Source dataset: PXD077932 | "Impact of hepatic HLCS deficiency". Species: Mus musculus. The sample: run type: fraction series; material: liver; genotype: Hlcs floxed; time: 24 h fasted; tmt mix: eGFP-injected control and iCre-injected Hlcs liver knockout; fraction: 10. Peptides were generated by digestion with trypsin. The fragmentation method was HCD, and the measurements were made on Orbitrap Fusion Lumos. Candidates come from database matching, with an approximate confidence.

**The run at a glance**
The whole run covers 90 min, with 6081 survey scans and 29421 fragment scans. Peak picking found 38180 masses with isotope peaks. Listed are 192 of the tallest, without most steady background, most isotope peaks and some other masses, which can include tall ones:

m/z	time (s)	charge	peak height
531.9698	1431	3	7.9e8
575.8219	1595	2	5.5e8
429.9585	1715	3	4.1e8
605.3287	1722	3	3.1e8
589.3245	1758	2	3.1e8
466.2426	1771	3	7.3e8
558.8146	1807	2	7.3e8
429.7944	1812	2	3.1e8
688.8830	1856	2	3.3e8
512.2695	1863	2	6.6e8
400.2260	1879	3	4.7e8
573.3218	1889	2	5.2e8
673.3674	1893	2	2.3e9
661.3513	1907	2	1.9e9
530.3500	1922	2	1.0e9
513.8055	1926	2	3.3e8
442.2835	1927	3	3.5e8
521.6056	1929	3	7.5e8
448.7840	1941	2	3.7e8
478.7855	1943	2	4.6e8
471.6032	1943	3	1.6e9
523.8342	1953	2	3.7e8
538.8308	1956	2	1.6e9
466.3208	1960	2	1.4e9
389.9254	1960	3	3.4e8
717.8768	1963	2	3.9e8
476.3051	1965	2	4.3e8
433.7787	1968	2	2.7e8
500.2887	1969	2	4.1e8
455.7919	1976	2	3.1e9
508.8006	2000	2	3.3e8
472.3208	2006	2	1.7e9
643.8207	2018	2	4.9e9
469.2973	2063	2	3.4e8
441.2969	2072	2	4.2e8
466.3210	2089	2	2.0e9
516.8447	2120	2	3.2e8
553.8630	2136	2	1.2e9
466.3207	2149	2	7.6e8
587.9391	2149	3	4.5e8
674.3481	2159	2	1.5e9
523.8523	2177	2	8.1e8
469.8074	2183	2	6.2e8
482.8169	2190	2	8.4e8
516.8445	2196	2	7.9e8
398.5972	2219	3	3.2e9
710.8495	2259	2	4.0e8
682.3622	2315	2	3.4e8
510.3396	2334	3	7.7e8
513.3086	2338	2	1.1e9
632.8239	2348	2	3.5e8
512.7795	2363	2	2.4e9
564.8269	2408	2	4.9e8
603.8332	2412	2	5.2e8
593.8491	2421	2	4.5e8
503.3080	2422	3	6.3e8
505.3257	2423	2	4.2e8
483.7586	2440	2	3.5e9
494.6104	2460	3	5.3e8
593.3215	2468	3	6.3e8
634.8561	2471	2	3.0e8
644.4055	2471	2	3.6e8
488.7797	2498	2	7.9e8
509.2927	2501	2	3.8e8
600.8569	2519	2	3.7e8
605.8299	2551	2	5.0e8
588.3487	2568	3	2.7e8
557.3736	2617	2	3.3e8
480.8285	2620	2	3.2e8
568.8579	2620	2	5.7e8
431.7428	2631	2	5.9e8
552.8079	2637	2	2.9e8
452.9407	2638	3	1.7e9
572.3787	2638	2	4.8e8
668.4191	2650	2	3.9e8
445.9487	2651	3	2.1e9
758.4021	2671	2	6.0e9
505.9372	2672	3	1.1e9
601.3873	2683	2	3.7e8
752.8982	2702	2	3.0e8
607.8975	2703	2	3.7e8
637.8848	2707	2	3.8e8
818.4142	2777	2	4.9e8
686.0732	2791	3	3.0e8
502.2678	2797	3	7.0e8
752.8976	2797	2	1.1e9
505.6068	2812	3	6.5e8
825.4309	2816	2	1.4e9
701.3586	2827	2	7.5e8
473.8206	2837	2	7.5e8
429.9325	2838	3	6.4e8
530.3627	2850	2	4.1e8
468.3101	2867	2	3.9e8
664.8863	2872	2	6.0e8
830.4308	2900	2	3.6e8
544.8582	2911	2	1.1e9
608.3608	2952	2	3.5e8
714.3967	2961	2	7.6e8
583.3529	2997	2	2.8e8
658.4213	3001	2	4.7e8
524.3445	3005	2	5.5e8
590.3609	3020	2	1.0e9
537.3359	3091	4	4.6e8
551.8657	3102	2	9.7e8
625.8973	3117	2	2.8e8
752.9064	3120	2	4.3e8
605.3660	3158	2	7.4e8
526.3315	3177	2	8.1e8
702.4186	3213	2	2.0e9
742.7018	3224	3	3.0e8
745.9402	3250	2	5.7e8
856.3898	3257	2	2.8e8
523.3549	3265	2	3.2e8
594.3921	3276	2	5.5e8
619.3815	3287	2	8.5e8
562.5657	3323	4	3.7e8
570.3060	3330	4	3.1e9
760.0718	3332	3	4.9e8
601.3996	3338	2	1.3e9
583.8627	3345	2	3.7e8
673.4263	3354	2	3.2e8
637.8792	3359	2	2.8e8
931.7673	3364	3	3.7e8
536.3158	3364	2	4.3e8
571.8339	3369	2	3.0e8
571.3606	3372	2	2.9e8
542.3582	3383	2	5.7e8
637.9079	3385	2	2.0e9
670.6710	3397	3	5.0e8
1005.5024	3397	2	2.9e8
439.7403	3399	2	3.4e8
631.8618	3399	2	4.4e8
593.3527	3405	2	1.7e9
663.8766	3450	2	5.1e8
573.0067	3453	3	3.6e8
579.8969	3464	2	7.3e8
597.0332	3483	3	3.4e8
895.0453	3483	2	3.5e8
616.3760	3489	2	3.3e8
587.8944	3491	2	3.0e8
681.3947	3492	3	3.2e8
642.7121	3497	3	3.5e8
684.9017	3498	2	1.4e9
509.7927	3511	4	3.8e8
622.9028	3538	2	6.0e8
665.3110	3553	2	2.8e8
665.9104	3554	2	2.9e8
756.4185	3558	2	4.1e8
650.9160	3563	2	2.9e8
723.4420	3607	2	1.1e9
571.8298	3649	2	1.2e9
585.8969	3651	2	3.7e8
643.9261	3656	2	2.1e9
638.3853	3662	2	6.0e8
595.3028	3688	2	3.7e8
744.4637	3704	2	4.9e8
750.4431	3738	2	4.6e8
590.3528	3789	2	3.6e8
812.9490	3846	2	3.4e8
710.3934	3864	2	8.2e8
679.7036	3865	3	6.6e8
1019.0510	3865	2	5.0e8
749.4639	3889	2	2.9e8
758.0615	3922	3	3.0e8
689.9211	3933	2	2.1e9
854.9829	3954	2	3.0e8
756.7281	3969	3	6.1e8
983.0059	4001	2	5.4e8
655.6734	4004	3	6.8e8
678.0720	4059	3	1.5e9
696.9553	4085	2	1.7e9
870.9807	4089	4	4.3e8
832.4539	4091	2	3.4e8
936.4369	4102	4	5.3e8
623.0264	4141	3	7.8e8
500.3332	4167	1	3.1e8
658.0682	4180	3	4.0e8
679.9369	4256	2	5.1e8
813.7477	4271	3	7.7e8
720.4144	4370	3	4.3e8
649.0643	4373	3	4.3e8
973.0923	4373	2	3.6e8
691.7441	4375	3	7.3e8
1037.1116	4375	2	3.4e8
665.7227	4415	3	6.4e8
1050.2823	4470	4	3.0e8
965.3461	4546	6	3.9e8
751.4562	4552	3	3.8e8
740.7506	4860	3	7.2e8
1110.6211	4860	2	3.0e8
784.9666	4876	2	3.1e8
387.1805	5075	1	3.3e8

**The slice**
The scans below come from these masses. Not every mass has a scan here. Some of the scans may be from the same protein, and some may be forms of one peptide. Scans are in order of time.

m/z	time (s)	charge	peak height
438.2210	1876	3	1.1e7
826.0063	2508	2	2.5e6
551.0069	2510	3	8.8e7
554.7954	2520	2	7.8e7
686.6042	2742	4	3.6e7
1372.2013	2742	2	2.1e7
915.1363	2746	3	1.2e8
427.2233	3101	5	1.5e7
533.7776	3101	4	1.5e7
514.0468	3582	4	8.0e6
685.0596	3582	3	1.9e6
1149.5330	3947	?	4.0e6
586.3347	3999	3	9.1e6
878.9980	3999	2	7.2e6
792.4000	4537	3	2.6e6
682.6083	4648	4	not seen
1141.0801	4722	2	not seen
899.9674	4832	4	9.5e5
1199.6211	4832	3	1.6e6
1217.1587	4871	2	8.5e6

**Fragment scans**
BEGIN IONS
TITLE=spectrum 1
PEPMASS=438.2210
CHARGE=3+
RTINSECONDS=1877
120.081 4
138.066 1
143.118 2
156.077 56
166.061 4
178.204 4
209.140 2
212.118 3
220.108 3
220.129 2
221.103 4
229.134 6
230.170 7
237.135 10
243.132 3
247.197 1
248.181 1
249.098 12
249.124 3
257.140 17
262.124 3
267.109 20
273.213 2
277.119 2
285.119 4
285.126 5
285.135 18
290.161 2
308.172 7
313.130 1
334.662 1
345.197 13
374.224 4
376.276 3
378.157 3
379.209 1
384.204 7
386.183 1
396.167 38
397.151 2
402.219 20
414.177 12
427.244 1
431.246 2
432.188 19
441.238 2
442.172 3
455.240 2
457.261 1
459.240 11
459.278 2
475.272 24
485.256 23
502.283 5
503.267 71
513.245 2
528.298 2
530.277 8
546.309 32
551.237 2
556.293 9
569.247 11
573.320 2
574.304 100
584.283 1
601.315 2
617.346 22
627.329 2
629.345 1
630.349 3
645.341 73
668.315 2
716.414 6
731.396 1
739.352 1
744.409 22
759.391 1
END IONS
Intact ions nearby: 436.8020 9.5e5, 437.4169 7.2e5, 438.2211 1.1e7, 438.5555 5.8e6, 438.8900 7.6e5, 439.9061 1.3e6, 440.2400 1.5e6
Interpretation: [+229.1629]-DGTAAVHFEH [secure, 99%]
From: Carnitine O-palmitoyltransferase 2, mitochondrial (Cpt2, P52825)
Explained peaks: 120.081 (immonium F), 138.066 (y1-H2O), 156.077 (y1), 209.140 (int. VH-CO), 230.170 (cleaved tag), 237.135 (int. VH), 249.124 (int. FE-CO), 257.140 (int. HF-CO), 267.109 (y2-H2O), 277.119 (int. FE), 285.119 (y2), 285.126 (y4^2+), 285.135 (int. HF), 308.172 (int. AVH), 334.662 (y5^2+), 345.197 (b1), 374.224 (a2), 379.209 (int. AAVH), 384.204 (b2-H2O), 402.219 (b2), 414.177 (y3-H2O), 432.188 (y3), 441.238 (b7^2+), 455.240 (int. AVHF), 475.272 (a3), 485.256 (b3-H2O), 503.267 (b3), 513.245 (int. VHFE), 546.309 (a4), 551.237 (y4-H2O), 556.293 (b4-H2O), 569.247 (y4), 574.304 (b4), 617.346 (a5), 627.329 (b5-H2O), 645.341 (b5), 668.315 (y5), 716.414 (a6), 739.352 (y6), 744.409 (b6)

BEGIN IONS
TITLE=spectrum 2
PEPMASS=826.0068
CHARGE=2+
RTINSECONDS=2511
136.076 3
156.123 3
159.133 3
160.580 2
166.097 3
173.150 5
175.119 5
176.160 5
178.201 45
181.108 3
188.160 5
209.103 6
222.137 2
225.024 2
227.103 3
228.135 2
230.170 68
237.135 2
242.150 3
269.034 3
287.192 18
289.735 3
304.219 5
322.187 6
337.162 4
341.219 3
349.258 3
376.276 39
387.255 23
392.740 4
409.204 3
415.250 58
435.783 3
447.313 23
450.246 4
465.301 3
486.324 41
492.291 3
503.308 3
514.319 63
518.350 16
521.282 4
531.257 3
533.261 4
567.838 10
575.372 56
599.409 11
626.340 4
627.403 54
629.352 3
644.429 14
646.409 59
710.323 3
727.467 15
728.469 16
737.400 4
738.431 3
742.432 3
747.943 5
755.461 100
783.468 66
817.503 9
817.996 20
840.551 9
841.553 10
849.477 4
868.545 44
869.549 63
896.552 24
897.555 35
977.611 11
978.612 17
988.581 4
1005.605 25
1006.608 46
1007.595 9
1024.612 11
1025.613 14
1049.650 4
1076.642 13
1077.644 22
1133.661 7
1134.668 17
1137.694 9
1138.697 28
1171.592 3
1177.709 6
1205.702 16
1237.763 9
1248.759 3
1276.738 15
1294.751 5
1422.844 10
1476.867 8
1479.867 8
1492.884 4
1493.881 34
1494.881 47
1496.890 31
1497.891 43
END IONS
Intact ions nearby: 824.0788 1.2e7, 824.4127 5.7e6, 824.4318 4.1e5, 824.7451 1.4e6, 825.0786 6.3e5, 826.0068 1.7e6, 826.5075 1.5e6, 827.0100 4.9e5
Interpretation: [+229.1629]-GQVLQLHAGAAK[+229.1629] [secure, 99%]
From: Peroxisomal 2,4-dienoyl-CoA reductase [(3E)-enoyl-CoA-producing] (Decr2, Q9WV68)
Explained peaks: 181.108 (int. HA-CO), 209.103 (int. HA), 228.135 (int. QV), 230.170 (cleaved tag), 242.150 (int. LQ), 287.192 (b1), 322.187 (int. LHA), 337.162 (int. HAGA), 341.219 (int. QVL), 376.276 (y1), 387.255 (a2), 415.250 (b2), 447.313 (y2), 450.246 (int. QLHA), 486.324 (a3), 492.291 (int. LQLH), 503.308 (b7^2+), 514.319 (b3), 518.350 (y3), 575.372 (y4), 599.409 (a4), 627.403 (b4), 646.409 (y5), 727.467 (a5), 738.431 (b5-NH3), 755.461 (b5), 783.468 (y6), 840.551 (a6), 868.545 (b6), 896.552 (y7), 977.611 (a7), 988.581 (b7-NH3), 1005.605 (b7), 1024.612 (y8), 1076.642 (b8), 1133.661 (b9), 1137.694 (y9)

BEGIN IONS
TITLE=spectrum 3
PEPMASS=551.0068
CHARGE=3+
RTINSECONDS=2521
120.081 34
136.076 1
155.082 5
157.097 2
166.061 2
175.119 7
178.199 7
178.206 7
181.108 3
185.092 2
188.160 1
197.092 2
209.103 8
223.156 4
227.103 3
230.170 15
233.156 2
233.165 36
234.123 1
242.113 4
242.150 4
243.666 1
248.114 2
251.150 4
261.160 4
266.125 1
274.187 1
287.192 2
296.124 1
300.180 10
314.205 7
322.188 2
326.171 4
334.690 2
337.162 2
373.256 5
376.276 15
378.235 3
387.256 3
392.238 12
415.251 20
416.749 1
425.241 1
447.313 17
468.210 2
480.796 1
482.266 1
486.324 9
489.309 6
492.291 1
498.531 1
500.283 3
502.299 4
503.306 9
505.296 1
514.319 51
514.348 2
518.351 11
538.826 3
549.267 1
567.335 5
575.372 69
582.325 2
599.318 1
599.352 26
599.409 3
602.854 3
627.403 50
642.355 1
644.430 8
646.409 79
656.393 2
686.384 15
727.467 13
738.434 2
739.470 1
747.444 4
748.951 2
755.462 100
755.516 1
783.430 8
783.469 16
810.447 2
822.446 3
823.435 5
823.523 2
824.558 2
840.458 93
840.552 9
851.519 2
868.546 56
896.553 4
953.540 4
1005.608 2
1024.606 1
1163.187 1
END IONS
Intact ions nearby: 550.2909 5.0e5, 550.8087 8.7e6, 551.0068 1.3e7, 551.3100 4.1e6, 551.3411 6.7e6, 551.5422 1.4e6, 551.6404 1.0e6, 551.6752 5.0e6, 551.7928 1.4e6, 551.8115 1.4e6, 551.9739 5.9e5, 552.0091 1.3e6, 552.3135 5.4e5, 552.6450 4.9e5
The same neutral mass as scan 2, at another charge and at about the same time. Recurring here: that scan's y1, y2, y3, y4, y5, y6, y7 and y8.
Interpretation: [+229.1629]-GQVLQLHAGAAK[+229.1629] [secure, 99%]
From: Peroxisomal 2,4-dienoyl-CoA reductase [(3E)-enoyl-CoA-producing] (Decr2, Q9WV68)
Explained peaks: 181.108 (int. HA-CO), 209.103 (int. HA), 223.156 (int. LH-CO), 230.170 (cleaved tag), 242.150 (int. LQ), 251.150 (int. LH), 266.125 (int. HAG), 287.192 (b1), 322.188 (int. LHA), 337.162 (int. HAGA), 376.276 (y1), 387.256 (a2), 392.238 (y6^2+), 415.251 (b2), 447.313 (y2), 486.324 (a3), 492.291 (int. LQLH), 503.306 (b7^2+), 514.319 (b3), 518.351 (y3), 538.826 (b8^2+), 567.335 (b9^2+), 575.372 (y4), 599.409 (a4), 602.854 (b10^2+), 627.403 (b4), 646.409 (y5), 727.467 (a5), 738.434 (b5-NH3), 755.462 (b5), 783.469 (y6), 840.552 (a6), 851.519 (b6-NH3), 868.546 (b6), 896.553 (y7), 1005.608 (b7), 1024.606 (y8)

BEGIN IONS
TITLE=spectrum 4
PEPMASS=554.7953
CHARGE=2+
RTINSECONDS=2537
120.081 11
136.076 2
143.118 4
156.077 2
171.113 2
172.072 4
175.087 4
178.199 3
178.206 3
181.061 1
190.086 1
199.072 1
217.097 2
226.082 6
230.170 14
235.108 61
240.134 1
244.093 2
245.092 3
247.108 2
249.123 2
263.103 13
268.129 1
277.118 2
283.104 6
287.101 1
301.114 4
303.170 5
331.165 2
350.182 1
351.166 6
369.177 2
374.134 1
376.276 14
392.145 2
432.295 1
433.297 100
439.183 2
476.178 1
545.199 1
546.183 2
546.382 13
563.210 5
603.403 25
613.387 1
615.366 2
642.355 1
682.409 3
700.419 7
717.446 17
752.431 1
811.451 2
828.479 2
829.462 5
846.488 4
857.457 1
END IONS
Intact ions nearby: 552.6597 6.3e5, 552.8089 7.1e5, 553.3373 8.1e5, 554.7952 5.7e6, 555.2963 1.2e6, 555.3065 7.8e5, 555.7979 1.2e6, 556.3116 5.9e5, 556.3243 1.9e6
Interpretation: DFENGIGK[+229.1629] [secure, 99%]
From: Carnitine O-palmitoyltransferase 2, mitochondrial (Cpt2, P52825)
Explained peaks: 120.081 (immonium F), 143.118 (int. GI-CO), 171.113 (int. GI), 172.072 (int. NG), 226.082 (int. EN-H2O), 230.170 (cleaved tag), 235.108 (a2), 244.093 (int. EN), 245.092 (b2-H2O), 249.123 (int. FE-CO), 263.103 (b2), 277.118 (int. FE), 283.104 (int. ENG-H2O), 301.114 (int. ENG), 374.134 (b3-H2O), 376.276 (y1), 392.145 (b3), 433.297 (y2), 545.199 (b5-H2O), 546.183 (b5-NH3), 546.382 (y3), 563.210 (b5), 603.403 (y4), 700.419 (y5-NH3), 717.446 (y5), 828.479 (y6-H2O), 829.462 (y6-NH3), 846.488 (y6)

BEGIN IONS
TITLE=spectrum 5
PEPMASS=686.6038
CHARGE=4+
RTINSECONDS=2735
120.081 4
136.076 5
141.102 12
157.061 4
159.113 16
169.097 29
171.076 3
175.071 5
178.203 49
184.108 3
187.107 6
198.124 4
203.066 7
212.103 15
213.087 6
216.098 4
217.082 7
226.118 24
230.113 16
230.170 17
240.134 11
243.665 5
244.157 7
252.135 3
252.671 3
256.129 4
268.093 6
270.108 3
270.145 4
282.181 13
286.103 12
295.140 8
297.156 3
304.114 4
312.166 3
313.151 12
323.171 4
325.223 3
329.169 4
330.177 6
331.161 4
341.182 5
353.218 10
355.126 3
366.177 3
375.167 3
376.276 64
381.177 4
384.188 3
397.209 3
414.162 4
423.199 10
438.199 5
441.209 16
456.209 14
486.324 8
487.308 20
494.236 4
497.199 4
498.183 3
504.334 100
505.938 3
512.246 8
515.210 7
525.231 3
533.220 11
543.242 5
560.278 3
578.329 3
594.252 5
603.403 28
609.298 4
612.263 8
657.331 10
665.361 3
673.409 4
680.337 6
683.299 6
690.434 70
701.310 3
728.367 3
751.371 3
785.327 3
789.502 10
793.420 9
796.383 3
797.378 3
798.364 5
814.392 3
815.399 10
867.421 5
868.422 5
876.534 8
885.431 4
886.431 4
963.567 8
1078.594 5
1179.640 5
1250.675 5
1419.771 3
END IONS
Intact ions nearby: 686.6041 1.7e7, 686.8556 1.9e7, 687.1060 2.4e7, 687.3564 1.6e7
Interpretation: DSTQTPAIAPQSQPAATDSSVSVQK[+229.1629] [secure, 99%]
From: Carnitine O-palmitoyltransferase 2, mitochondrial (Cpt2, P52825)
Explained peaks: 141.102 (int. PA-CO), 159.113 (int. SV-CO), 169.097 (int. PA), 175.071 (a2), 187.107 (int. SV), 198.124 (int. PQ-CO), 203.066 (b2), 212.103 (int. TQ-H2O), 216.098 (int. QS), 217.082 (int. TD), 226.118 (int. PQ), 230.113 (int. TQ), 230.170 (cleaved tag), 240.134 (int. PAA), 244.157 (y2-NH3^2+), 252.135 (int. TPA-H2O), 252.671 (y2^2+), 270.145 (int. TPA), 282.181 (int. PAI), 286.103 (b3-H2O), 295.140 (int. PQS-H2O), 297.156 (int. APQ), 304.114 (b3), 313.151 (int. PQS), 331.161 (int. TQT), 341.182 (int. PAAT), 353.218 (int. PAIA), 376.276 (y1), 384.188 (int. APQS), 414.162 (b4-H2O), 441.209 (int. PQSQ), 456.209 (int. PAATD), 486.324 (y2-H2O), 487.308 (y2-NH3), 504.334 (y2), 515.210 (b5-H2O), 533.220 (b5), 543.242 (int. PAATDS), 578.329 (int. PAIAPQ), 603.403 (y3), 609.298 (int. PQSQPA), 612.263 (b6-H2O), 673.409 (y4-NH3), 683.299 (b7-H2O), 690.434 (y4), 701.310 (b7), 789.502 (y5), 796.383 (b8-H2O), 814.392 (b8), 867.421 (b9-H2O), 868.422 (b9-H2O 13C), 876.534 (y6), 885.431 (b9), 886.431 (b9 13C), 963.567 (y7), 1078.594 (y8), 1179.640 (y9), 1250.675 (y10)

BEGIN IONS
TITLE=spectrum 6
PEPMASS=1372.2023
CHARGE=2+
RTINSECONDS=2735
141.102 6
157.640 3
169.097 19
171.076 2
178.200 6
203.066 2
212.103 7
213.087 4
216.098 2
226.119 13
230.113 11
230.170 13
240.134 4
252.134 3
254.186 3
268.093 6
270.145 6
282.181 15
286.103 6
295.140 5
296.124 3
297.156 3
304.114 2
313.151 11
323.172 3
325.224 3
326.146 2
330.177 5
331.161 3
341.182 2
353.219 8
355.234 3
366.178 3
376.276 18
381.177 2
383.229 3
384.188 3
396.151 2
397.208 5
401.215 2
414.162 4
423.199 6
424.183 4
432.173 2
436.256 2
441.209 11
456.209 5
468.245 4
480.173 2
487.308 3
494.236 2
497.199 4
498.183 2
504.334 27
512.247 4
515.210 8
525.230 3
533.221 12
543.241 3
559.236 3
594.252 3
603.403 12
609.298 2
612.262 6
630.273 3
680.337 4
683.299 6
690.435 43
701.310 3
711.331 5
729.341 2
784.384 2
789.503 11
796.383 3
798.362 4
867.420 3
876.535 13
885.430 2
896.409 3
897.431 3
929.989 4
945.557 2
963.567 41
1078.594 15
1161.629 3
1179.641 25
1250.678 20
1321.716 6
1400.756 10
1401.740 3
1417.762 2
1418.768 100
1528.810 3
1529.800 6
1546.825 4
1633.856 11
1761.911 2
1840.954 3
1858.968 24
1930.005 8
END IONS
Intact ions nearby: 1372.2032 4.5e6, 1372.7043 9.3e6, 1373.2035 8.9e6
The same neutral mass as scan 5, at another charge and at about the same time. The peaks in common include that scan's y3, y4, y5, y6, y7, y8, y9 and y10.
Interpretation: DSTQTPAIAPQSQPAATDSSVSVQK[+229.1629] [secure, 99%]
From: Carnitine O-palmitoyltransferase 2, mitochondrial (Cpt2, P52825)
Explained peaks: 141.102 (int. PA-CO), 169.097 (int. PA), 203.066 (b2), 212.103 (int. TQ-H2O), 216.098 (int. QS), 226.119 (int. PQ), 230.113 (int. TQ), 230.170 (cleaved tag), 240.134 (int. PAA), 252.134 (int. TPA-H2O), 270.145 (int. TPA), 282.181 (int. PAI), 286.103 (b3-H2O), 295.140 (int. PQS-H2O), 297.156 (int. APQ), 304.114 (b3), 313.151 (int. PQS), 331.161 (int. TQT), 341.182 (int. PAAT), 353.219 (int. PAIA), 376.276 (y1), 383.229 (int. TPAI), 384.188 (int. APQS), 414.162 (b4-H2O), 432.173 (b4), 441.209 (int. PQSQ), 456.209 (int. PAATD), 487.308 (y2-NH3), 504.334 (y2), 515.210 (b5-H2O), 533.221 (b5), 543.241 (int. PAATDS), 603.403 (y3), 609.298 (int. PQSQPA), 612.262 (b6-H2O), 630.273 (b6), 683.299 (b7-H2O), 690.435 (y4), 701.310 (b7), 789.503 (y5), 796.383 (b8-H2O), 867.420 (b9-H2O), 876.535 (y6), 885.430 (b9), 929.989 (y16^2+), 945.557 (y7-H2O), 963.567 (y7), 1078.594 (y8), 1161.629 (y9-H2O), 1179.641 (y9), 1250.678 (y10), 1321.716 (y11), 1400.756 (y12-H2O), 1401.740 (y12-NH3), 1418.768 (y12), 1528.810 (y13-H2O), 1529.800 (y13-NH3), 1546.825 (y13), 1633.856 (y14), 1761.911 (y15), 1840.954 (y16-H2O), 1858.968 (y16), 1930.005 (y17)

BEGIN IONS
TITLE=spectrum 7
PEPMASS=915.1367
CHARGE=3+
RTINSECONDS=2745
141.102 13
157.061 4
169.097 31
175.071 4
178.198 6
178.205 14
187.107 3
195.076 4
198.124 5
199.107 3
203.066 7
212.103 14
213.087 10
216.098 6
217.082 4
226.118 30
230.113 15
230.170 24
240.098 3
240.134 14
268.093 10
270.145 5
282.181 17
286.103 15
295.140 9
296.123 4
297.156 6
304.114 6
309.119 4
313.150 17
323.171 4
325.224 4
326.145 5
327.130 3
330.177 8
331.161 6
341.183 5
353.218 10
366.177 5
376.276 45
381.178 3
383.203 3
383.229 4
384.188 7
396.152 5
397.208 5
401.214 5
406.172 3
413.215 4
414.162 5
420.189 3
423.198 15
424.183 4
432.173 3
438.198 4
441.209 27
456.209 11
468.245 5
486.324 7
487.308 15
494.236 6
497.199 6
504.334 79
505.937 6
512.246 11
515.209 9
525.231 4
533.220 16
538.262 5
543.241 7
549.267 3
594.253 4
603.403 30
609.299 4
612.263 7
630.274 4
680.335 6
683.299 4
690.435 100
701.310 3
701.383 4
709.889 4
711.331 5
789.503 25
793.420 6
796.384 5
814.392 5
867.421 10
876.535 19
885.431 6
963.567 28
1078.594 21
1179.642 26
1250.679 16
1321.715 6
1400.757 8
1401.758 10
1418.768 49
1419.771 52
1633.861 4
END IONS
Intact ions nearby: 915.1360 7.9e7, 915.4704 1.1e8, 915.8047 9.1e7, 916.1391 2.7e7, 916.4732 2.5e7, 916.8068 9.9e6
Same neutral mass as scan 6, in a different charge state and at about the same time. The peaks in common include that scan's y6, y7, y8, y9, y10, y11, y12 and y14.
Interpretation: DSTQTPAIAPQSQPAATDSSVSVQK[+229.1629] [secure, 99%]
From: Carnitine O-palmitoyltransferase 2, mitochondrial (Cpt2, P52825)
Explained peaks: 141.102 (int. PA-CO), 169.097 (int. PA), 175.071 (a2), 187.107 (int. SV), 198.124 (int. PQ-CO), 199.107 (int. TP), 203.066 (b2), 212.103 (int. TQ-H2O), 216.098 (int. QS), 217.082 (int. TD), 226.118 (int. PQ), 230.113 (int. TQ), 230.170 (cleaved tag), 240.134 (int. PAA), 270.145 (int. TPA), 282.181 (int. PAI), 286.103 (b3-H2O), 295.140 (int. PQS-H2O), 297.156 (int. APQ), 304.114 (b3), 313.150 (int. PQS), 331.161 (int. TQT), 341.183 (int. PAAT), 353.218 (int. PAIA), 376.276 (y1), 383.229 (int. TPAI), 384.188 (int. APQS), 414.162 (b4-H2O), 432.173 (b4), 441.209 (int. PQSQ), 456.209 (int. PAATD), 486.324 (y2-H2O), 487.308 (y2-NH3), 504.334 (y2), 515.209 (b5-H2O), 533.220 (b5), 538.262 (int. PQSQP), 543.241 (int. PAATDS), 603.403 (y3), 609.299 (int. PQSQPA), 612.263 (b6-H2O), 630.274 (b6), 683.299 (b7-H2O), 690.435 (y4), 701.310 (b7), 709.889 (y12^2+), 789.503 (y5), 796.384 (b8-H2O), 814.392 (b8), 867.421 (b9-H2O), 876.535 (y6), 885.431 (b9), 963.567 (y7), 1078.594 (y8), 1179.642 (y9), 1250.679 (y10), 1321.715 (y11), 1400.757 (y12-H2O), 1401.758 (y12-H2O 13C), 1418.768 (y12), 1419.771 (y12 13C), 1633.861 (y14)

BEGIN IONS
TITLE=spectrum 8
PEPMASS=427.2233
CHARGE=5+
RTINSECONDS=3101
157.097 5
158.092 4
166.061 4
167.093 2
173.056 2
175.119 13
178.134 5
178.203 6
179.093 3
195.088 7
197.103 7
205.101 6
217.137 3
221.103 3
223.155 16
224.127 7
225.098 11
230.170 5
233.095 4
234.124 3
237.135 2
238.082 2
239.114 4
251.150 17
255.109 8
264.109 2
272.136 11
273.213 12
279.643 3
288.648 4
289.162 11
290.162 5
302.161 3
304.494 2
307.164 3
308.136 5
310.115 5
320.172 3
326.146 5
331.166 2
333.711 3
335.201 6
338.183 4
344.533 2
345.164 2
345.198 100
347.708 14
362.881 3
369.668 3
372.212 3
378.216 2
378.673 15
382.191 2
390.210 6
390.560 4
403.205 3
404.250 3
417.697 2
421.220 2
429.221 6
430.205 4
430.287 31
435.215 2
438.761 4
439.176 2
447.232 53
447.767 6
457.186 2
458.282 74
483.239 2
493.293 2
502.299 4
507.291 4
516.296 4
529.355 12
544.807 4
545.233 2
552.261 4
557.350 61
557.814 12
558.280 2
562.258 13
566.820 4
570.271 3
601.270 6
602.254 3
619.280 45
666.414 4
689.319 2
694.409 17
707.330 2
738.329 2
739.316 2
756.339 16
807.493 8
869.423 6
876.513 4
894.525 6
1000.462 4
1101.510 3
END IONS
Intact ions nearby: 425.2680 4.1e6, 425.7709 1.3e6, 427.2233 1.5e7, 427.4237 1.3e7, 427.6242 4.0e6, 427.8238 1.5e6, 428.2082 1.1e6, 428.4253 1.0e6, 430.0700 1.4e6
Interpretation: [+229.1629]-DLVHLSHTMLHGDGTNR [secure, 99%]
From: Carnitine O-palmitoyltransferase 2, mitochondrial (Cpt2, P52825)
Explained peaks: 158.092 (y1-NH3), 167.093 (int. HG-CO), 173.056 (int. GD), 175.119 (y1), 195.088 (int. HG), 197.103 (int. SH-CO), 205.101 (int. TM-CO), 221.103 (int. HT-H2O), 223.155 (int. HL-CO), 225.098 (int. SH), 230.170 (cleaved tag), 233.095 (int. TM), 237.135 (int. VH), 239.114 (int. HT), 251.150 (int. HL), 272.136 (y2-NH3), 289.162 (y2), 308.136 (int. SHT-H2O), 310.115 (int. HGD), 320.172 (int. HLS-H2O), 326.146 (int. SHT), 338.183 (int. HLS), 344.533 (b7^3+), 345.198 (b1), 347.708 (b4^2+), 369.668 (y7-H2O^2+), 378.216 (b8^3+), 378.673 (y7^2+), 382.191 (int. MLH), 390.210 (y3), 404.250 (b5^2+), 429.221 (y4-H2O), 430.205 (y4-NH3), 430.287 (a2), 435.215 (y8^2+), 438.761 (b6-H2O^2+), 447.232 (y4), 447.767 (b6^2+), 457.186 (int. SHTM), 458.282 (b2), 483.239 (int. HTML), 507.291 (b7-H2O^2+), 516.296 (b7^2+), 529.355 (a3), 545.233 (y5-NH3), 557.350 (b3), 557.814 (b8-H2O^2+), 562.258 (y5), 566.820 (b8^2+), 601.270 (y6-H2O), 602.254 (y6-NH3), 619.280 (y6), 666.414 (a4), 694.409 (b4), 738.329 (y7-H2O), 739.316 (y7-NH3), 756.339 (y7), 807.493 (b5), 869.423 (y8), 876.513 (b6-H2O), 894.525 (b6), 1000.462 (y9), 1101.510 (y10)

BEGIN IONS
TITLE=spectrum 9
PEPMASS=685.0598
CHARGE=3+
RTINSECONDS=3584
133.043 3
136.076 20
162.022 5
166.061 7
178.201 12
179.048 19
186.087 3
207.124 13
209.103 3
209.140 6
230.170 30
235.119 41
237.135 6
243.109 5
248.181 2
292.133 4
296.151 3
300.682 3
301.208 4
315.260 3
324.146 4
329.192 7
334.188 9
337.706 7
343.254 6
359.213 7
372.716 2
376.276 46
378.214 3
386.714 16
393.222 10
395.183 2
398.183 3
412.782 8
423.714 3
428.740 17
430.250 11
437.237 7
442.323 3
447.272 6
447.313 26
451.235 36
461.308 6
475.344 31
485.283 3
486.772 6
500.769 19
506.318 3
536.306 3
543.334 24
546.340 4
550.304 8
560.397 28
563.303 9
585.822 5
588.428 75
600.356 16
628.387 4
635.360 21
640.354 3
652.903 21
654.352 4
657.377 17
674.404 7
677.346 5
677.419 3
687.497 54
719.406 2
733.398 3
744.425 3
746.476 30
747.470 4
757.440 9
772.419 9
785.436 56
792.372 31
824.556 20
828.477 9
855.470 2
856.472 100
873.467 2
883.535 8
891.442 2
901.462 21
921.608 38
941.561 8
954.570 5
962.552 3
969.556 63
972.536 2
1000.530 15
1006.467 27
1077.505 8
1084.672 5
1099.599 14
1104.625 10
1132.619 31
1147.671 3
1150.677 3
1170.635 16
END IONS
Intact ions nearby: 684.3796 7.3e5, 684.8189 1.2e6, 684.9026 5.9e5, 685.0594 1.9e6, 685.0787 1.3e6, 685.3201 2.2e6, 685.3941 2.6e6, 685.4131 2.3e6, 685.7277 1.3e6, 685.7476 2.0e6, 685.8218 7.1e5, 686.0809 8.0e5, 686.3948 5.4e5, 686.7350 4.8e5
Interpretation: [+229.1629]-LYEHEVVAHWIAK[+229.1629] [secure, 99%]
From: Acyl-CoA dehydrogenase family member 11 (Acad11, Q80XL6)
Explained peaks: 136.076 (immonium Y), 230.170 (cleaved tag), 315.260 (a1), 343.254 (b1), 376.276 (y1), 386.714 (b4^2+), 395.183 (int. AHW), 447.313 (y2), 451.235 (b5^2+), 500.769 (b6^2+), 506.318 (b2), 550.304 (b7^2+), 560.397 (y3), 585.822 (b8^2+), 635.360 (b3), 654.352 (b9^2+), 744.425 (a4), 746.476 (y4), 772.419 (b4), 873.467 (a5), 883.535 (y5), 901.462 (b5), 954.570 (y6), 972.536 (a6), 1000.530 (b6), 1099.599 (b7), 1170.635 (b8)
Likely co-fragmented peptide: [+229.1629]-EALGGQALYPHVLVK[+229.1629] (3+, m/z 685.08): 430.250 (b2), 475.344 (y2), 543.334 (b3), 588.428 (y3), 600.356 (b4), 657.377 (b5), 687.497 (y4), 785.436 (b6), 824.556 (y5), 856.472 (b7), 921.608 (y6), 969.556 (b8), 1084.672 (y7), 1132.619 (b9)

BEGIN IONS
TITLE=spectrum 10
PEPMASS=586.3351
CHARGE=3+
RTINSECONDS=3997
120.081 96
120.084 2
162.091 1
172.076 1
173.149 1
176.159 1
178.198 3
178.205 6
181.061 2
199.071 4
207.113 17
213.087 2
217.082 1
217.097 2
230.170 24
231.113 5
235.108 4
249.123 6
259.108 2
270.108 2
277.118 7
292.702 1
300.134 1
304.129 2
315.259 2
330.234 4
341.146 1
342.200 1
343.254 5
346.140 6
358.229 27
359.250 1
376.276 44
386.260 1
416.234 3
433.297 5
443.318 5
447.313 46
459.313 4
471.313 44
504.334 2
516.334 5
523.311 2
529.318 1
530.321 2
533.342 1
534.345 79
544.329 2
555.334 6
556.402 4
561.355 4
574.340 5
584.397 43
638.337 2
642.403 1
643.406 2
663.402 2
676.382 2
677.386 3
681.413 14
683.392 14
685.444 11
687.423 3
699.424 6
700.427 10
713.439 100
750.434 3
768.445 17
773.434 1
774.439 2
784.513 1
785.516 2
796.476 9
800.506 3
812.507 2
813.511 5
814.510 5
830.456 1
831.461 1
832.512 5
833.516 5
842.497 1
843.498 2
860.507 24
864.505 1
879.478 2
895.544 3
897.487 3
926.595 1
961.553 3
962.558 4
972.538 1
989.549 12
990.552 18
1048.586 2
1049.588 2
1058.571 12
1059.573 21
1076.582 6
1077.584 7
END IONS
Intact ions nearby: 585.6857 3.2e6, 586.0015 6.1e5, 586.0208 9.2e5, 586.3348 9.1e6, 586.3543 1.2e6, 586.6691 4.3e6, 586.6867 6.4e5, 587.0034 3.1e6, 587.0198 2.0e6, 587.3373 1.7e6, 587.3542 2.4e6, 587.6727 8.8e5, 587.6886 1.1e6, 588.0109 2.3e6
Interpretation: [+229.1629]-QLLEFESFSAK[+229.1629] [secure, 99%]
From: Peroxisomal 2,4-dienoyl-CoA reductase [(3E)-enoyl-CoA-producing] (Decr2, Q9WV68)
Explained peaks: 120.081 (immonium F), 199.071 (int. ES-H2O), 207.113 (int. SF-CO), 217.082 (int. ES), 217.097 (int. SF-H2O), 230.170 (cleaved tag), 235.108 (int. SF), 249.123 (int. EF-CO), 259.108 (int. EF-H2O), 277.118 (int. EF), 330.234 (a1), 358.229 (b1), 359.250 (y1-NH3), 376.276 (y1), 443.318 (a2), 447.313 (y2), 471.313 (b2), 516.334 (y3-H2O), 534.345 (y3), 556.402 (a3), 584.397 (b3), 663.402 (y4-H2O), 681.413 (y4), 685.444 (a4), 713.439 (b4), 750.434 (y5-H2O), 768.445 (y5), 832.512 (a5), 833.516 (a5 13C), 842.497 (b5-H2O), 860.507 (b5), 879.478 (y6-H2O), 897.487 (y6), 961.553 (a6), 989.549 (b6), 1048.586 (a7), 1058.571 (b7-H2O), 1076.582 (b7), 1077.584 (b7 13C)
Likely co-fragmented peptide: [+229.1629]-GEILGLLGPDGAGK[+229.1629] (3+, m/z 585.69): 416.234 (b2), 433.297 (y2), 504.334 (y3), 529.318 (b3), 561.355 (y4), 642.403 (b4), 676.382 (y5), 699.424 (b5), 773.434 (y6), 812.507 (b6), 830.456 (y7)

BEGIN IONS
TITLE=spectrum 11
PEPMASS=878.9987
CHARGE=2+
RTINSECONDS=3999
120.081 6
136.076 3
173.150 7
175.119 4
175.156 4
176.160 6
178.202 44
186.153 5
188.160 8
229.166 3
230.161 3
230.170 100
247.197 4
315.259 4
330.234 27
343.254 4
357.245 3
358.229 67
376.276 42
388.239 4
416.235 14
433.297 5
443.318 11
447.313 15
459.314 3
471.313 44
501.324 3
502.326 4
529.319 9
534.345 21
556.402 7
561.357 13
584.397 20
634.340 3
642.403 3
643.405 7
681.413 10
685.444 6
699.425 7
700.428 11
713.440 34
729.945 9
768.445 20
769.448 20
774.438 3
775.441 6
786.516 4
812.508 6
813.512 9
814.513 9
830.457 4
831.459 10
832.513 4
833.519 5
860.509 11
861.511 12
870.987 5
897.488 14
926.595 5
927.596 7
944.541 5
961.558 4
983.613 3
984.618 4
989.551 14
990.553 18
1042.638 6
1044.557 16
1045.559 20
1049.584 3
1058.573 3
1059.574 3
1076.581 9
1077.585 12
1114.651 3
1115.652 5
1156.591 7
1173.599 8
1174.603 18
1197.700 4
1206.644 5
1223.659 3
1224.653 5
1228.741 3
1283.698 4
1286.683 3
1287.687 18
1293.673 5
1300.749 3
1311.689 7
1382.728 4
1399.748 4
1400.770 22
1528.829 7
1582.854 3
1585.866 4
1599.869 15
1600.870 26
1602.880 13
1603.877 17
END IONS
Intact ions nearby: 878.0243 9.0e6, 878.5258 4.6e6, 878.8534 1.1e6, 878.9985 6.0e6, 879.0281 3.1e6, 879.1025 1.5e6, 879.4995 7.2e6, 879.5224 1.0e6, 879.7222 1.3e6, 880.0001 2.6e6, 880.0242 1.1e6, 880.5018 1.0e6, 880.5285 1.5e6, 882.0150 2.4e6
The same neutral mass as scan 10, at another charge and at about the same time. The peaks in common include scan 10's b6, b7, y1, y2, y3, y4, y5 and y6.
Interpretation: [+229.1629]-QLLEFESFSAK[+229.1629] [secure, 99%]
From: Peroxisomal 2,4-dienoyl-CoA reductase [(3E)-enoyl-CoA-producing] (Decr2, Q9WV68)
Explained peaks: 120.081 (immonium F), 230.170 (cleaved tag), 330.234 (a1), 358.229 (b1), 376.276 (y1), 443.318 (a2), 447.313 (y2), 471.313 (b2), 534.345 (y3), 556.402 (a3), 584.397 (b3), 681.413 (y4), 685.444 (a4), 713.440 (b4), 768.445 (y5), 769.448 (y5 13C), 832.513 (a5), 860.509 (b5), 897.488 (y6), 961.558 (a6), 989.551 (b6), 1044.557 (y7), 1045.559 (y7 13C), 1058.573 (b7-H2O), 1059.574 (b7-H2O 13C), 1076.581 (b7), 1077.585 (b7 13C), 1173.599 (y8), 1223.659 (b8), 1286.683 (y9)
Likely co-fragmented peptide: [+229.1629]-GEILGLLGPDGAGK[+229.1629] (2+, m/z 878.02): 416.235 (b2), 433.297 (y2), 529.319 (b3), 561.357 (y4), 642.403 (b4), 699.425 (b5), 812.508 (b6), 830.457 (y7)

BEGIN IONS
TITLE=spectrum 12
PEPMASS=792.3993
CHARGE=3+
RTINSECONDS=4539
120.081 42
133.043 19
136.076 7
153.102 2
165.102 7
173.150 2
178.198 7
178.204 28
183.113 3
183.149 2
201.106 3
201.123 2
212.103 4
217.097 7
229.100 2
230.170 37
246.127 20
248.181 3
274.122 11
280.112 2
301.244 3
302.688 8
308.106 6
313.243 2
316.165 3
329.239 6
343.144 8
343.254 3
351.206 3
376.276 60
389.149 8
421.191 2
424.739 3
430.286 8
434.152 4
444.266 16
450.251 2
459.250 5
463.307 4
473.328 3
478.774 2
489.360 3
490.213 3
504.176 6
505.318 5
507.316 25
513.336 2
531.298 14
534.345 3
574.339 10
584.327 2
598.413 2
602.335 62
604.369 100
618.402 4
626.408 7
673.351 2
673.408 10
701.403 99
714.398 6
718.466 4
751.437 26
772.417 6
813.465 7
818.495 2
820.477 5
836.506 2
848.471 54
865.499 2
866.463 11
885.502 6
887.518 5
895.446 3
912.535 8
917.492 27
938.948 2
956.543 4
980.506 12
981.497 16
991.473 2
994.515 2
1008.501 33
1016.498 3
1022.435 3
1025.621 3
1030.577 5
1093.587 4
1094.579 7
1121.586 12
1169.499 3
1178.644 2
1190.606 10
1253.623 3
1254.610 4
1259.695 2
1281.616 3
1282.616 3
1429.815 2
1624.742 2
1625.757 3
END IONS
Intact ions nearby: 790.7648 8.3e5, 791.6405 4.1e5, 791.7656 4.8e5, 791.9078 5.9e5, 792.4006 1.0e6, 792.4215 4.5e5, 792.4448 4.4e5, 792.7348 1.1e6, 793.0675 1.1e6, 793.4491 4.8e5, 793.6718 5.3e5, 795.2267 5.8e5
Interpretation: [+229.1629]-VDSAVFC[+57.0215]LC[+57.0215]LDDFPMK[+229.1629] [secure, 99%]
From: Carnitine O-palmitoyltransferase 2, mitochondrial (Cpt2, P52825)
Explained peaks: 120.081 (immonium F), 133.043 (immonium C(cam)), 201.106 (int. PM-CO), 229.100 (int. PM), 230.170 (cleaved tag), 246.127 (int. C[+57.0215]L-CO), 274.122 (int. C[+57.0215]L), 280.112 (int. FC[+57.0215]-CO), 301.244 (a1), 302.688 (y3^2+), 308.106 (int. FC[+57.0215]), 329.239 (b1), 376.276 (y1), 389.149 (int. C[+57.0215]LD), 421.191 (int. FC[+57.0215]L), 434.152 (int. C[+57.0215]LC[+57.0215]), 444.266 (b2), 504.176 (int. C[+57.0215]LDD), 507.316 (y2), 531.298 (b3), 574.339 (a4), 584.327 (b4-H2O), 602.335 (b4), 604.369 (y3), 673.408 (a5), 701.403 (b5), 751.437 (y4), 820.477 (a6), 848.471 (b6), 866.463 (y5), 980.506 (a7), 981.497 (y6), 1008.501 (b7), 1093.587 (a8), 1094.579 (y7), 1121.586 (b8), 1253.623 (a9), 1254.610 (y8), 1281.616 (b9), 1282.616 (b9 13C), 1624.742 (b12), 1625.757 (b12 13C)

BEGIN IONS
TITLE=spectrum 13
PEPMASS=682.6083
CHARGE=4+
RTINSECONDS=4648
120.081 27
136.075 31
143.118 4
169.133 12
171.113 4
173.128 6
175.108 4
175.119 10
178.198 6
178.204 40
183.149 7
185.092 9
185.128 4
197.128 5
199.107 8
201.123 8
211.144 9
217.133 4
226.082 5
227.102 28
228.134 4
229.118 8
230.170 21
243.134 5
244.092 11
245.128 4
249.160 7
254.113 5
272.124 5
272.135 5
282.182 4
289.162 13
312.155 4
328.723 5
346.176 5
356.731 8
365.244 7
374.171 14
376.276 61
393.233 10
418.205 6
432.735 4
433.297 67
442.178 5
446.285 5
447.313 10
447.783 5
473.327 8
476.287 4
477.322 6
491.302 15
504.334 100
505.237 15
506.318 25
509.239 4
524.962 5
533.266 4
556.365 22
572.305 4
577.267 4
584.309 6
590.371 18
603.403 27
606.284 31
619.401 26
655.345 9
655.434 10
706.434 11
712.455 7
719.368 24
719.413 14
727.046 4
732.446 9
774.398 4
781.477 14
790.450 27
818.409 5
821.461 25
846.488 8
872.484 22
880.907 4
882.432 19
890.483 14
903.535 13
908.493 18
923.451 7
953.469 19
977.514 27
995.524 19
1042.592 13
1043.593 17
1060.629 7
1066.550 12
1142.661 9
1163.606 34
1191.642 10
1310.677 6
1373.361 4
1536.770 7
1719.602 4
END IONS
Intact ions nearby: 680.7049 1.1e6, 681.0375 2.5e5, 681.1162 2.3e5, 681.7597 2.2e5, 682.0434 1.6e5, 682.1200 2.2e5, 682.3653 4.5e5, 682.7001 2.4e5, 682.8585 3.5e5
Interpretation: [+229.1629]-YILSDSSPVPEFPLAYLTSENR [secure, 99%]
From: Carnitine O-palmitoyltransferase 2, mitochondrial (Cpt2, P52825)
Explained peaks: 120.081 (immonium F), 136.075 (immonium Y), 175.119 (y1), 230.170 (cleaved tag), 254.113 (int. SSP-H2O), 272.124 (int. SSP), 272.135 (y2-NH3), 282.182 (int. PLA), 289.162 (y2), 374.171 (int. PEF), 393.233 (b1), 418.205 (y3), 505.237 (y4), 506.318 (b2), 584.309 (int. PEFPL), 606.284 (y5), 619.401 (b3), 655.345 (int. PEFPLA), 706.434 (b4), 719.368 (y6), 821.461 (b5), 882.432 (y7), 890.483 (b6-H2O), 908.493 (b6), 953.469 (y8), 977.514 (b7-H2O), 995.524 (b7), 1066.550 (y9), 1163.606 (y10), 1191.642 (b9), 1310.677 (y11), 1536.770 (y13)

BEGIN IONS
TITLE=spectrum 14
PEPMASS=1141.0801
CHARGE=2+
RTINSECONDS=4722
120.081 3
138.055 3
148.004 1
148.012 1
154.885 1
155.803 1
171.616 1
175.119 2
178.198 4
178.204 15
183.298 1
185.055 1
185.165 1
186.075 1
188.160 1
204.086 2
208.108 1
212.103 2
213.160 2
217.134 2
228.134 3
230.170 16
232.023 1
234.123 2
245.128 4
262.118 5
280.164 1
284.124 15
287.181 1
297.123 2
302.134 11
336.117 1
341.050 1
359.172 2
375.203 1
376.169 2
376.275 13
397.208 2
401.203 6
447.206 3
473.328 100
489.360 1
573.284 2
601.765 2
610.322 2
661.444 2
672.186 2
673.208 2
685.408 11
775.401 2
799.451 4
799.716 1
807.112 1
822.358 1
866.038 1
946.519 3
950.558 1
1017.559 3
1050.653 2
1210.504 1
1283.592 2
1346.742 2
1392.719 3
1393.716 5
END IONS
Interpretation: DSVVLNFNPFMAFNPDPK[+229.1629] [secure, 99%]
From: Carnitine O-palmitoyltransferase 2, mitochondrial (Cpt2, P52825)
Explained peaks: 120.081 (immonium F), 185.055 (b2-H2O), 185.165 (int. VL-CO), 212.103 (int. NP), 213.160 (int. VL), 217.134 (int. PF-CO), 228.134 (int. LN), 230.170 (cleaved tag), 234.123 (int. NF-CO), 245.128 (int. PF), 262.118 (int. NF), 284.124 (b3-H2O), 302.134 (b3), 359.172 (int. FNP), 375.203 (int. LNF), 376.169 (int. PFM), 376.275 (y1), 401.203 (b4), 447.206 (int. PFMA), 473.328 (y2), 610.322 (b6-H2O), 685.408 (y4), 775.401 (b7), 799.451 (y5), 946.519 (y6), 1017.559 (y7), 1392.719 (y10), 1393.716 (y10 13C)

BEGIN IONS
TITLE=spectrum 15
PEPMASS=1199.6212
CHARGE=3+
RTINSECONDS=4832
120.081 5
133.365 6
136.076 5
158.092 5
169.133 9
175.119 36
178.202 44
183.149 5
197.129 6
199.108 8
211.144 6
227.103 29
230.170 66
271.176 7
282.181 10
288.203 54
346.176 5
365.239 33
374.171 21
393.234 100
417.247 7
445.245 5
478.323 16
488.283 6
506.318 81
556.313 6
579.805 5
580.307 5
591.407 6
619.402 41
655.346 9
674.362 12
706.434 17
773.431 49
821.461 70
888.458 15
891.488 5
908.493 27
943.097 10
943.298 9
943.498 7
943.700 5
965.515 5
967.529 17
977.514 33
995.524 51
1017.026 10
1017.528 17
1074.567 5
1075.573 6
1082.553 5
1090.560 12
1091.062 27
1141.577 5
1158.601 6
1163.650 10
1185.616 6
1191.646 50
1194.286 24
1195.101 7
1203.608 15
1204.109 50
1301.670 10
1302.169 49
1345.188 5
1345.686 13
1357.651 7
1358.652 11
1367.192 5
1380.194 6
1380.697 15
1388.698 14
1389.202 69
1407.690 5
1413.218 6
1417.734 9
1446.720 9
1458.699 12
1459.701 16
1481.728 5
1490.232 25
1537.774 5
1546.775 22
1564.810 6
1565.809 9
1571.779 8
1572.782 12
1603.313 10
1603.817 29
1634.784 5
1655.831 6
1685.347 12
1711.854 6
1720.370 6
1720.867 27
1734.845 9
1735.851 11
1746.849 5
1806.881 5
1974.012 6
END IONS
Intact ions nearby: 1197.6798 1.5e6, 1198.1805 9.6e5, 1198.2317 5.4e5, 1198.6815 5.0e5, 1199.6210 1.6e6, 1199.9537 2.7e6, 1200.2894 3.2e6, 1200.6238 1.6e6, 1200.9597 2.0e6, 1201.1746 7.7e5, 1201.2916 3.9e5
Relative to scan 13, this peptide measures about 869.44 Da heavier. The peaks in common include that scan's b2, b3, b4, b5, b6, b7, b9 and y1. Moved by the same mass: scan 13's y2 to 1158.601 (y9 here).
Interpretation: [+229.1629]-YILSDSSPVPEFPLAYLTSENRDVWAELR [secure, 99%]
From: Carnitine O-palmitoyltransferase 2, mitochondrial (Cpt2, P52825)
Explained peaks: 120.081 (immonium F), 136.076 (immonium Y), 158.092 (y1-NH3), 169.133 (int. PV-CO), 175.119 (y1), 183.149 (int. PL-CO), 197.129 (int. PV), 199.108 (int. PE-CO), 211.144 (int. PL), 227.103 (int. PE), 230.170 (cleaved tag), 271.176 (y2-NH3), 282.181 (int. PLA), 288.203 (y2), 365.239 (a1), 374.171 (int. PEF), 393.234 (b1), 417.247 (y3), 445.245 (int. PLAY), 478.323 (a2), 488.283 (y4), 506.318 (b2), 579.805 (y9^2+), 580.307 (y9^2+ 13C), 591.407 (a3), 619.402 (b3), 655.346 (int. PEFPLA), 674.362 (y5), 706.434 (b4), 773.431 (y6), 821.461 (b5), 888.458 (y7), 908.493 (b6), 967.529 (a7), 977.514 (b7-H2O), 995.524 (b7), 1017.026 (y17^2+), 1017.528 (y17^2+ 13C), 1074.567 (b8-H2O), 1075.573 (b8-H2O 13C), 1090.560 (y18^2+), 1091.062 (y18^2+ 13C), 1141.577 (y9-NH3), 1158.601 (y9), 1163.650 (a9), 1191.646 (b9), 1195.101 (y20-NH3^2+), 1203.608 (y20^2+), 1301.670 (y22^2+), 1345.188 (y23^2+), 1345.686 (y23^2+ 13C), 1357.651 (y11-NH3), 1358.652 (y11-NH3 13C), 1380.194 (y24-NH3^2+), 1380.697 (y24-NH3^2+ 13C), 1388.698 (y24^2+), 1417.734 (b11), 1458.699 (y12-NH3), 1459.701 (y12-NH3 13C), 1564.810 (b12), 1565.809 (b12 13C), 1571.779 (y13-NH3), 1572.782 (y13-NH3 13C), 1734.845 (y14-NH3), 1735.851 (y14-NH3 13C)

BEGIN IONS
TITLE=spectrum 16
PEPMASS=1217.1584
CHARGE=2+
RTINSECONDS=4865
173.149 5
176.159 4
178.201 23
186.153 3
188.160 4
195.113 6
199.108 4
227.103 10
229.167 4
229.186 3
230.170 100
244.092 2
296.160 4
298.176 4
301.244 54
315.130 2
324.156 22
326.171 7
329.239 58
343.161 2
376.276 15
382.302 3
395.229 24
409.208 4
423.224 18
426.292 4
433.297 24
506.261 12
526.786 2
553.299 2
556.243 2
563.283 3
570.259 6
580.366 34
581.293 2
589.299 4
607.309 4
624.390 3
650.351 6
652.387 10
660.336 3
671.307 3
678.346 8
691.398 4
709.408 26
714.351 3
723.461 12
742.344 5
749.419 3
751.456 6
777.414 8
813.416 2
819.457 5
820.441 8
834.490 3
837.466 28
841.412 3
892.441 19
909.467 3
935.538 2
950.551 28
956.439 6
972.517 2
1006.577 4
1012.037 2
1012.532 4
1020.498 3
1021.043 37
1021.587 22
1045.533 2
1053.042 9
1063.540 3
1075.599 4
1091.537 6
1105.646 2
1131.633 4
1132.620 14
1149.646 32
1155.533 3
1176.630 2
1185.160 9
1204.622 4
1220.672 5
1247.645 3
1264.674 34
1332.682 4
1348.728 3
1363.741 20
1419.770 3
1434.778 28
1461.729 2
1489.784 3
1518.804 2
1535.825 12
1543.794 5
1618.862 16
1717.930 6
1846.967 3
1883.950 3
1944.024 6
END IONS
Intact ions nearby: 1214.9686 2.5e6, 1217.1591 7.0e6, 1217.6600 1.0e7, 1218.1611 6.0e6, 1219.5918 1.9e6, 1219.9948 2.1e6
Interpretation: [+229.1629]-VPPEVM[+15.9949]TAVDQALQEFGK[+229.1629] [secure, 99%]
From: Peroxisomal 2,4-dienoyl-CoA reductase [(3E)-enoyl-CoA-producing] (Decr2, Q9WV68)
Explained peaks: 195.113 (int. PP), 199.108 (int. PE-CO), 227.103 (int. PE), 230.170 (cleaved tag), 244.092 (int. DQ), 301.244 (a1), 315.130 (int. DQA), 324.156 (int. PPE), 326.171 (int. PEV), 329.239 (b1), 343.161 (int. VDQ), 376.276 (y1), 423.224 (int. PPEV), 426.292 (b2), 433.297 (y2), 570.259 (int. PPEVM[+15.9949]), 580.366 (y3), 624.390 (a4), 652.387 (b4), 671.307 (int. PPEVM[+15.9949]T), 691.398 (y4-H2O), 709.408 (y4), 723.461 (a5), 751.456 (b5), 819.457 (y5-H2O), 820.441 (y5-NH3), 834.490 (b6-CH4SO), 837.466 (y5), 935.538 (b7-CH4SO), 950.551 (y6), 1006.577 (b8-CH4SO), 1021.043 (y17-CH4SO^2+), 1021.587 (y7), 1053.042 (y17^2+), 1105.646 (b9-CH4SO), 1131.633 (y8-H2O), 1132.620 (y8-NH3), 1149.646 (y8), 1185.160 (p-CH4SO^2+), 1220.672 (b10-CH4SO), 1247.645 (y9-NH3), 1264.674 (y9), 1348.728 (b11-CH4SO), 1363.741 (y10), 1419.770 (b12-CH4SO), 1434.778 (y11), 1518.804 (y12-NH3), 1535.825 (y12), 1618.862 (y13-CH4SO), 1717.930 (y14-CH4SO), 1846.967 (y15-CH4SO), 1944.024 (y16-CH4SO)

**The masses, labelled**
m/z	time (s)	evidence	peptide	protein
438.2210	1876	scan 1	[+229.1629]-DGTAAVHFEH	Cpt2
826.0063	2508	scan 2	[+229.1629]-GQVLQLHAGAAK[+229.1629]	Decr2
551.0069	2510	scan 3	[+229.1629]-GQVLQLHAGAAK[+229.1629]	Decr2
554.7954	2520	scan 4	DFENGIGK[+229.1629]	Cpt2
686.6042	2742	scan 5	DSTQTPAIAPQSQPAATDSSVSVQK[+229.1629]	Cpt2
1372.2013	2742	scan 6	DSTQTPAIAPQSQPAATDSSVSVQK[+229.1629]	Cpt2
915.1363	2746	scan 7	DSTQTPAIAPQSQPAATDSSVSVQK[+229.1629]	Cpt2
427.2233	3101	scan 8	[+229.1629]-DLVHLSHTMLHGDGTNR	Cpt2
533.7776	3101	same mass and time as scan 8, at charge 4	[+229.1629]-DLVHLSHTMLHGDGTNR	Cpt2
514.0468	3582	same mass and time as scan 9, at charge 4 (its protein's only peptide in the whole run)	[+229.1629]-LYEHEVVAHWIAK[+229.1629]	Acad11 (rests on one peptide)
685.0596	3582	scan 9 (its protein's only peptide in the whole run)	[+229.1629]-LYEHEVVAHWIAK[+229.1629]	Acad11 (rests on one peptide)
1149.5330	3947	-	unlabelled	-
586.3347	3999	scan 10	[+229.1629]-QLLEFESFSAK[+229.1629]	Decr2
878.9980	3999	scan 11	[+229.1629]-QLLEFESFSAK[+229.1629]	Decr2
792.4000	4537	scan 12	[+229.1629]-VDSAVFC[+57.0215]LC[+57.0215]LDDFPMK[+229.1629]	Cpt2
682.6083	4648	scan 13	[+229.1629]-YILSDSSPVPEFPLAYLTSENR	Cpt2
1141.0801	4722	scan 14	DSVVLNFNPFMAFNPDPK[+229.1629]	Cpt2
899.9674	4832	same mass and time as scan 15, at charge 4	[+229.1629]-YILSDSSPVPEFPLAYLTSENRDVWAELR	Cpt2
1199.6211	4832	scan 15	[+229.1629]-YILSDSSPVPEFPLAYLTSENRDVWAELR	Cpt2
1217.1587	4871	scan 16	[+229.1629]-VPPEVM[+15.9949]TAVDQALQEFGK[+229.1629]	Decr2

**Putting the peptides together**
- Scans 1, 4, 5, 6, 7, 8, 12, 13, 14 and 15: 8 peptides of Carnitine O-palmitoyltransferase 2, mitochondrial (Cpt2, P52825). These scans cover residues 86-93, 125-142, 275-303, 318-350, 363-372 and 390-414 of its 658 residues.
- Scans 2, 3, 10, 11 and 16: 3 peptides of Peroxisomal 2,4-dienoyl-CoA reductase [(3E)-enoyl-CoA-producing] (Decr2, Q9WV68). These scans cover residues 89-106, 171-182 and 281-291 of its 292 residues.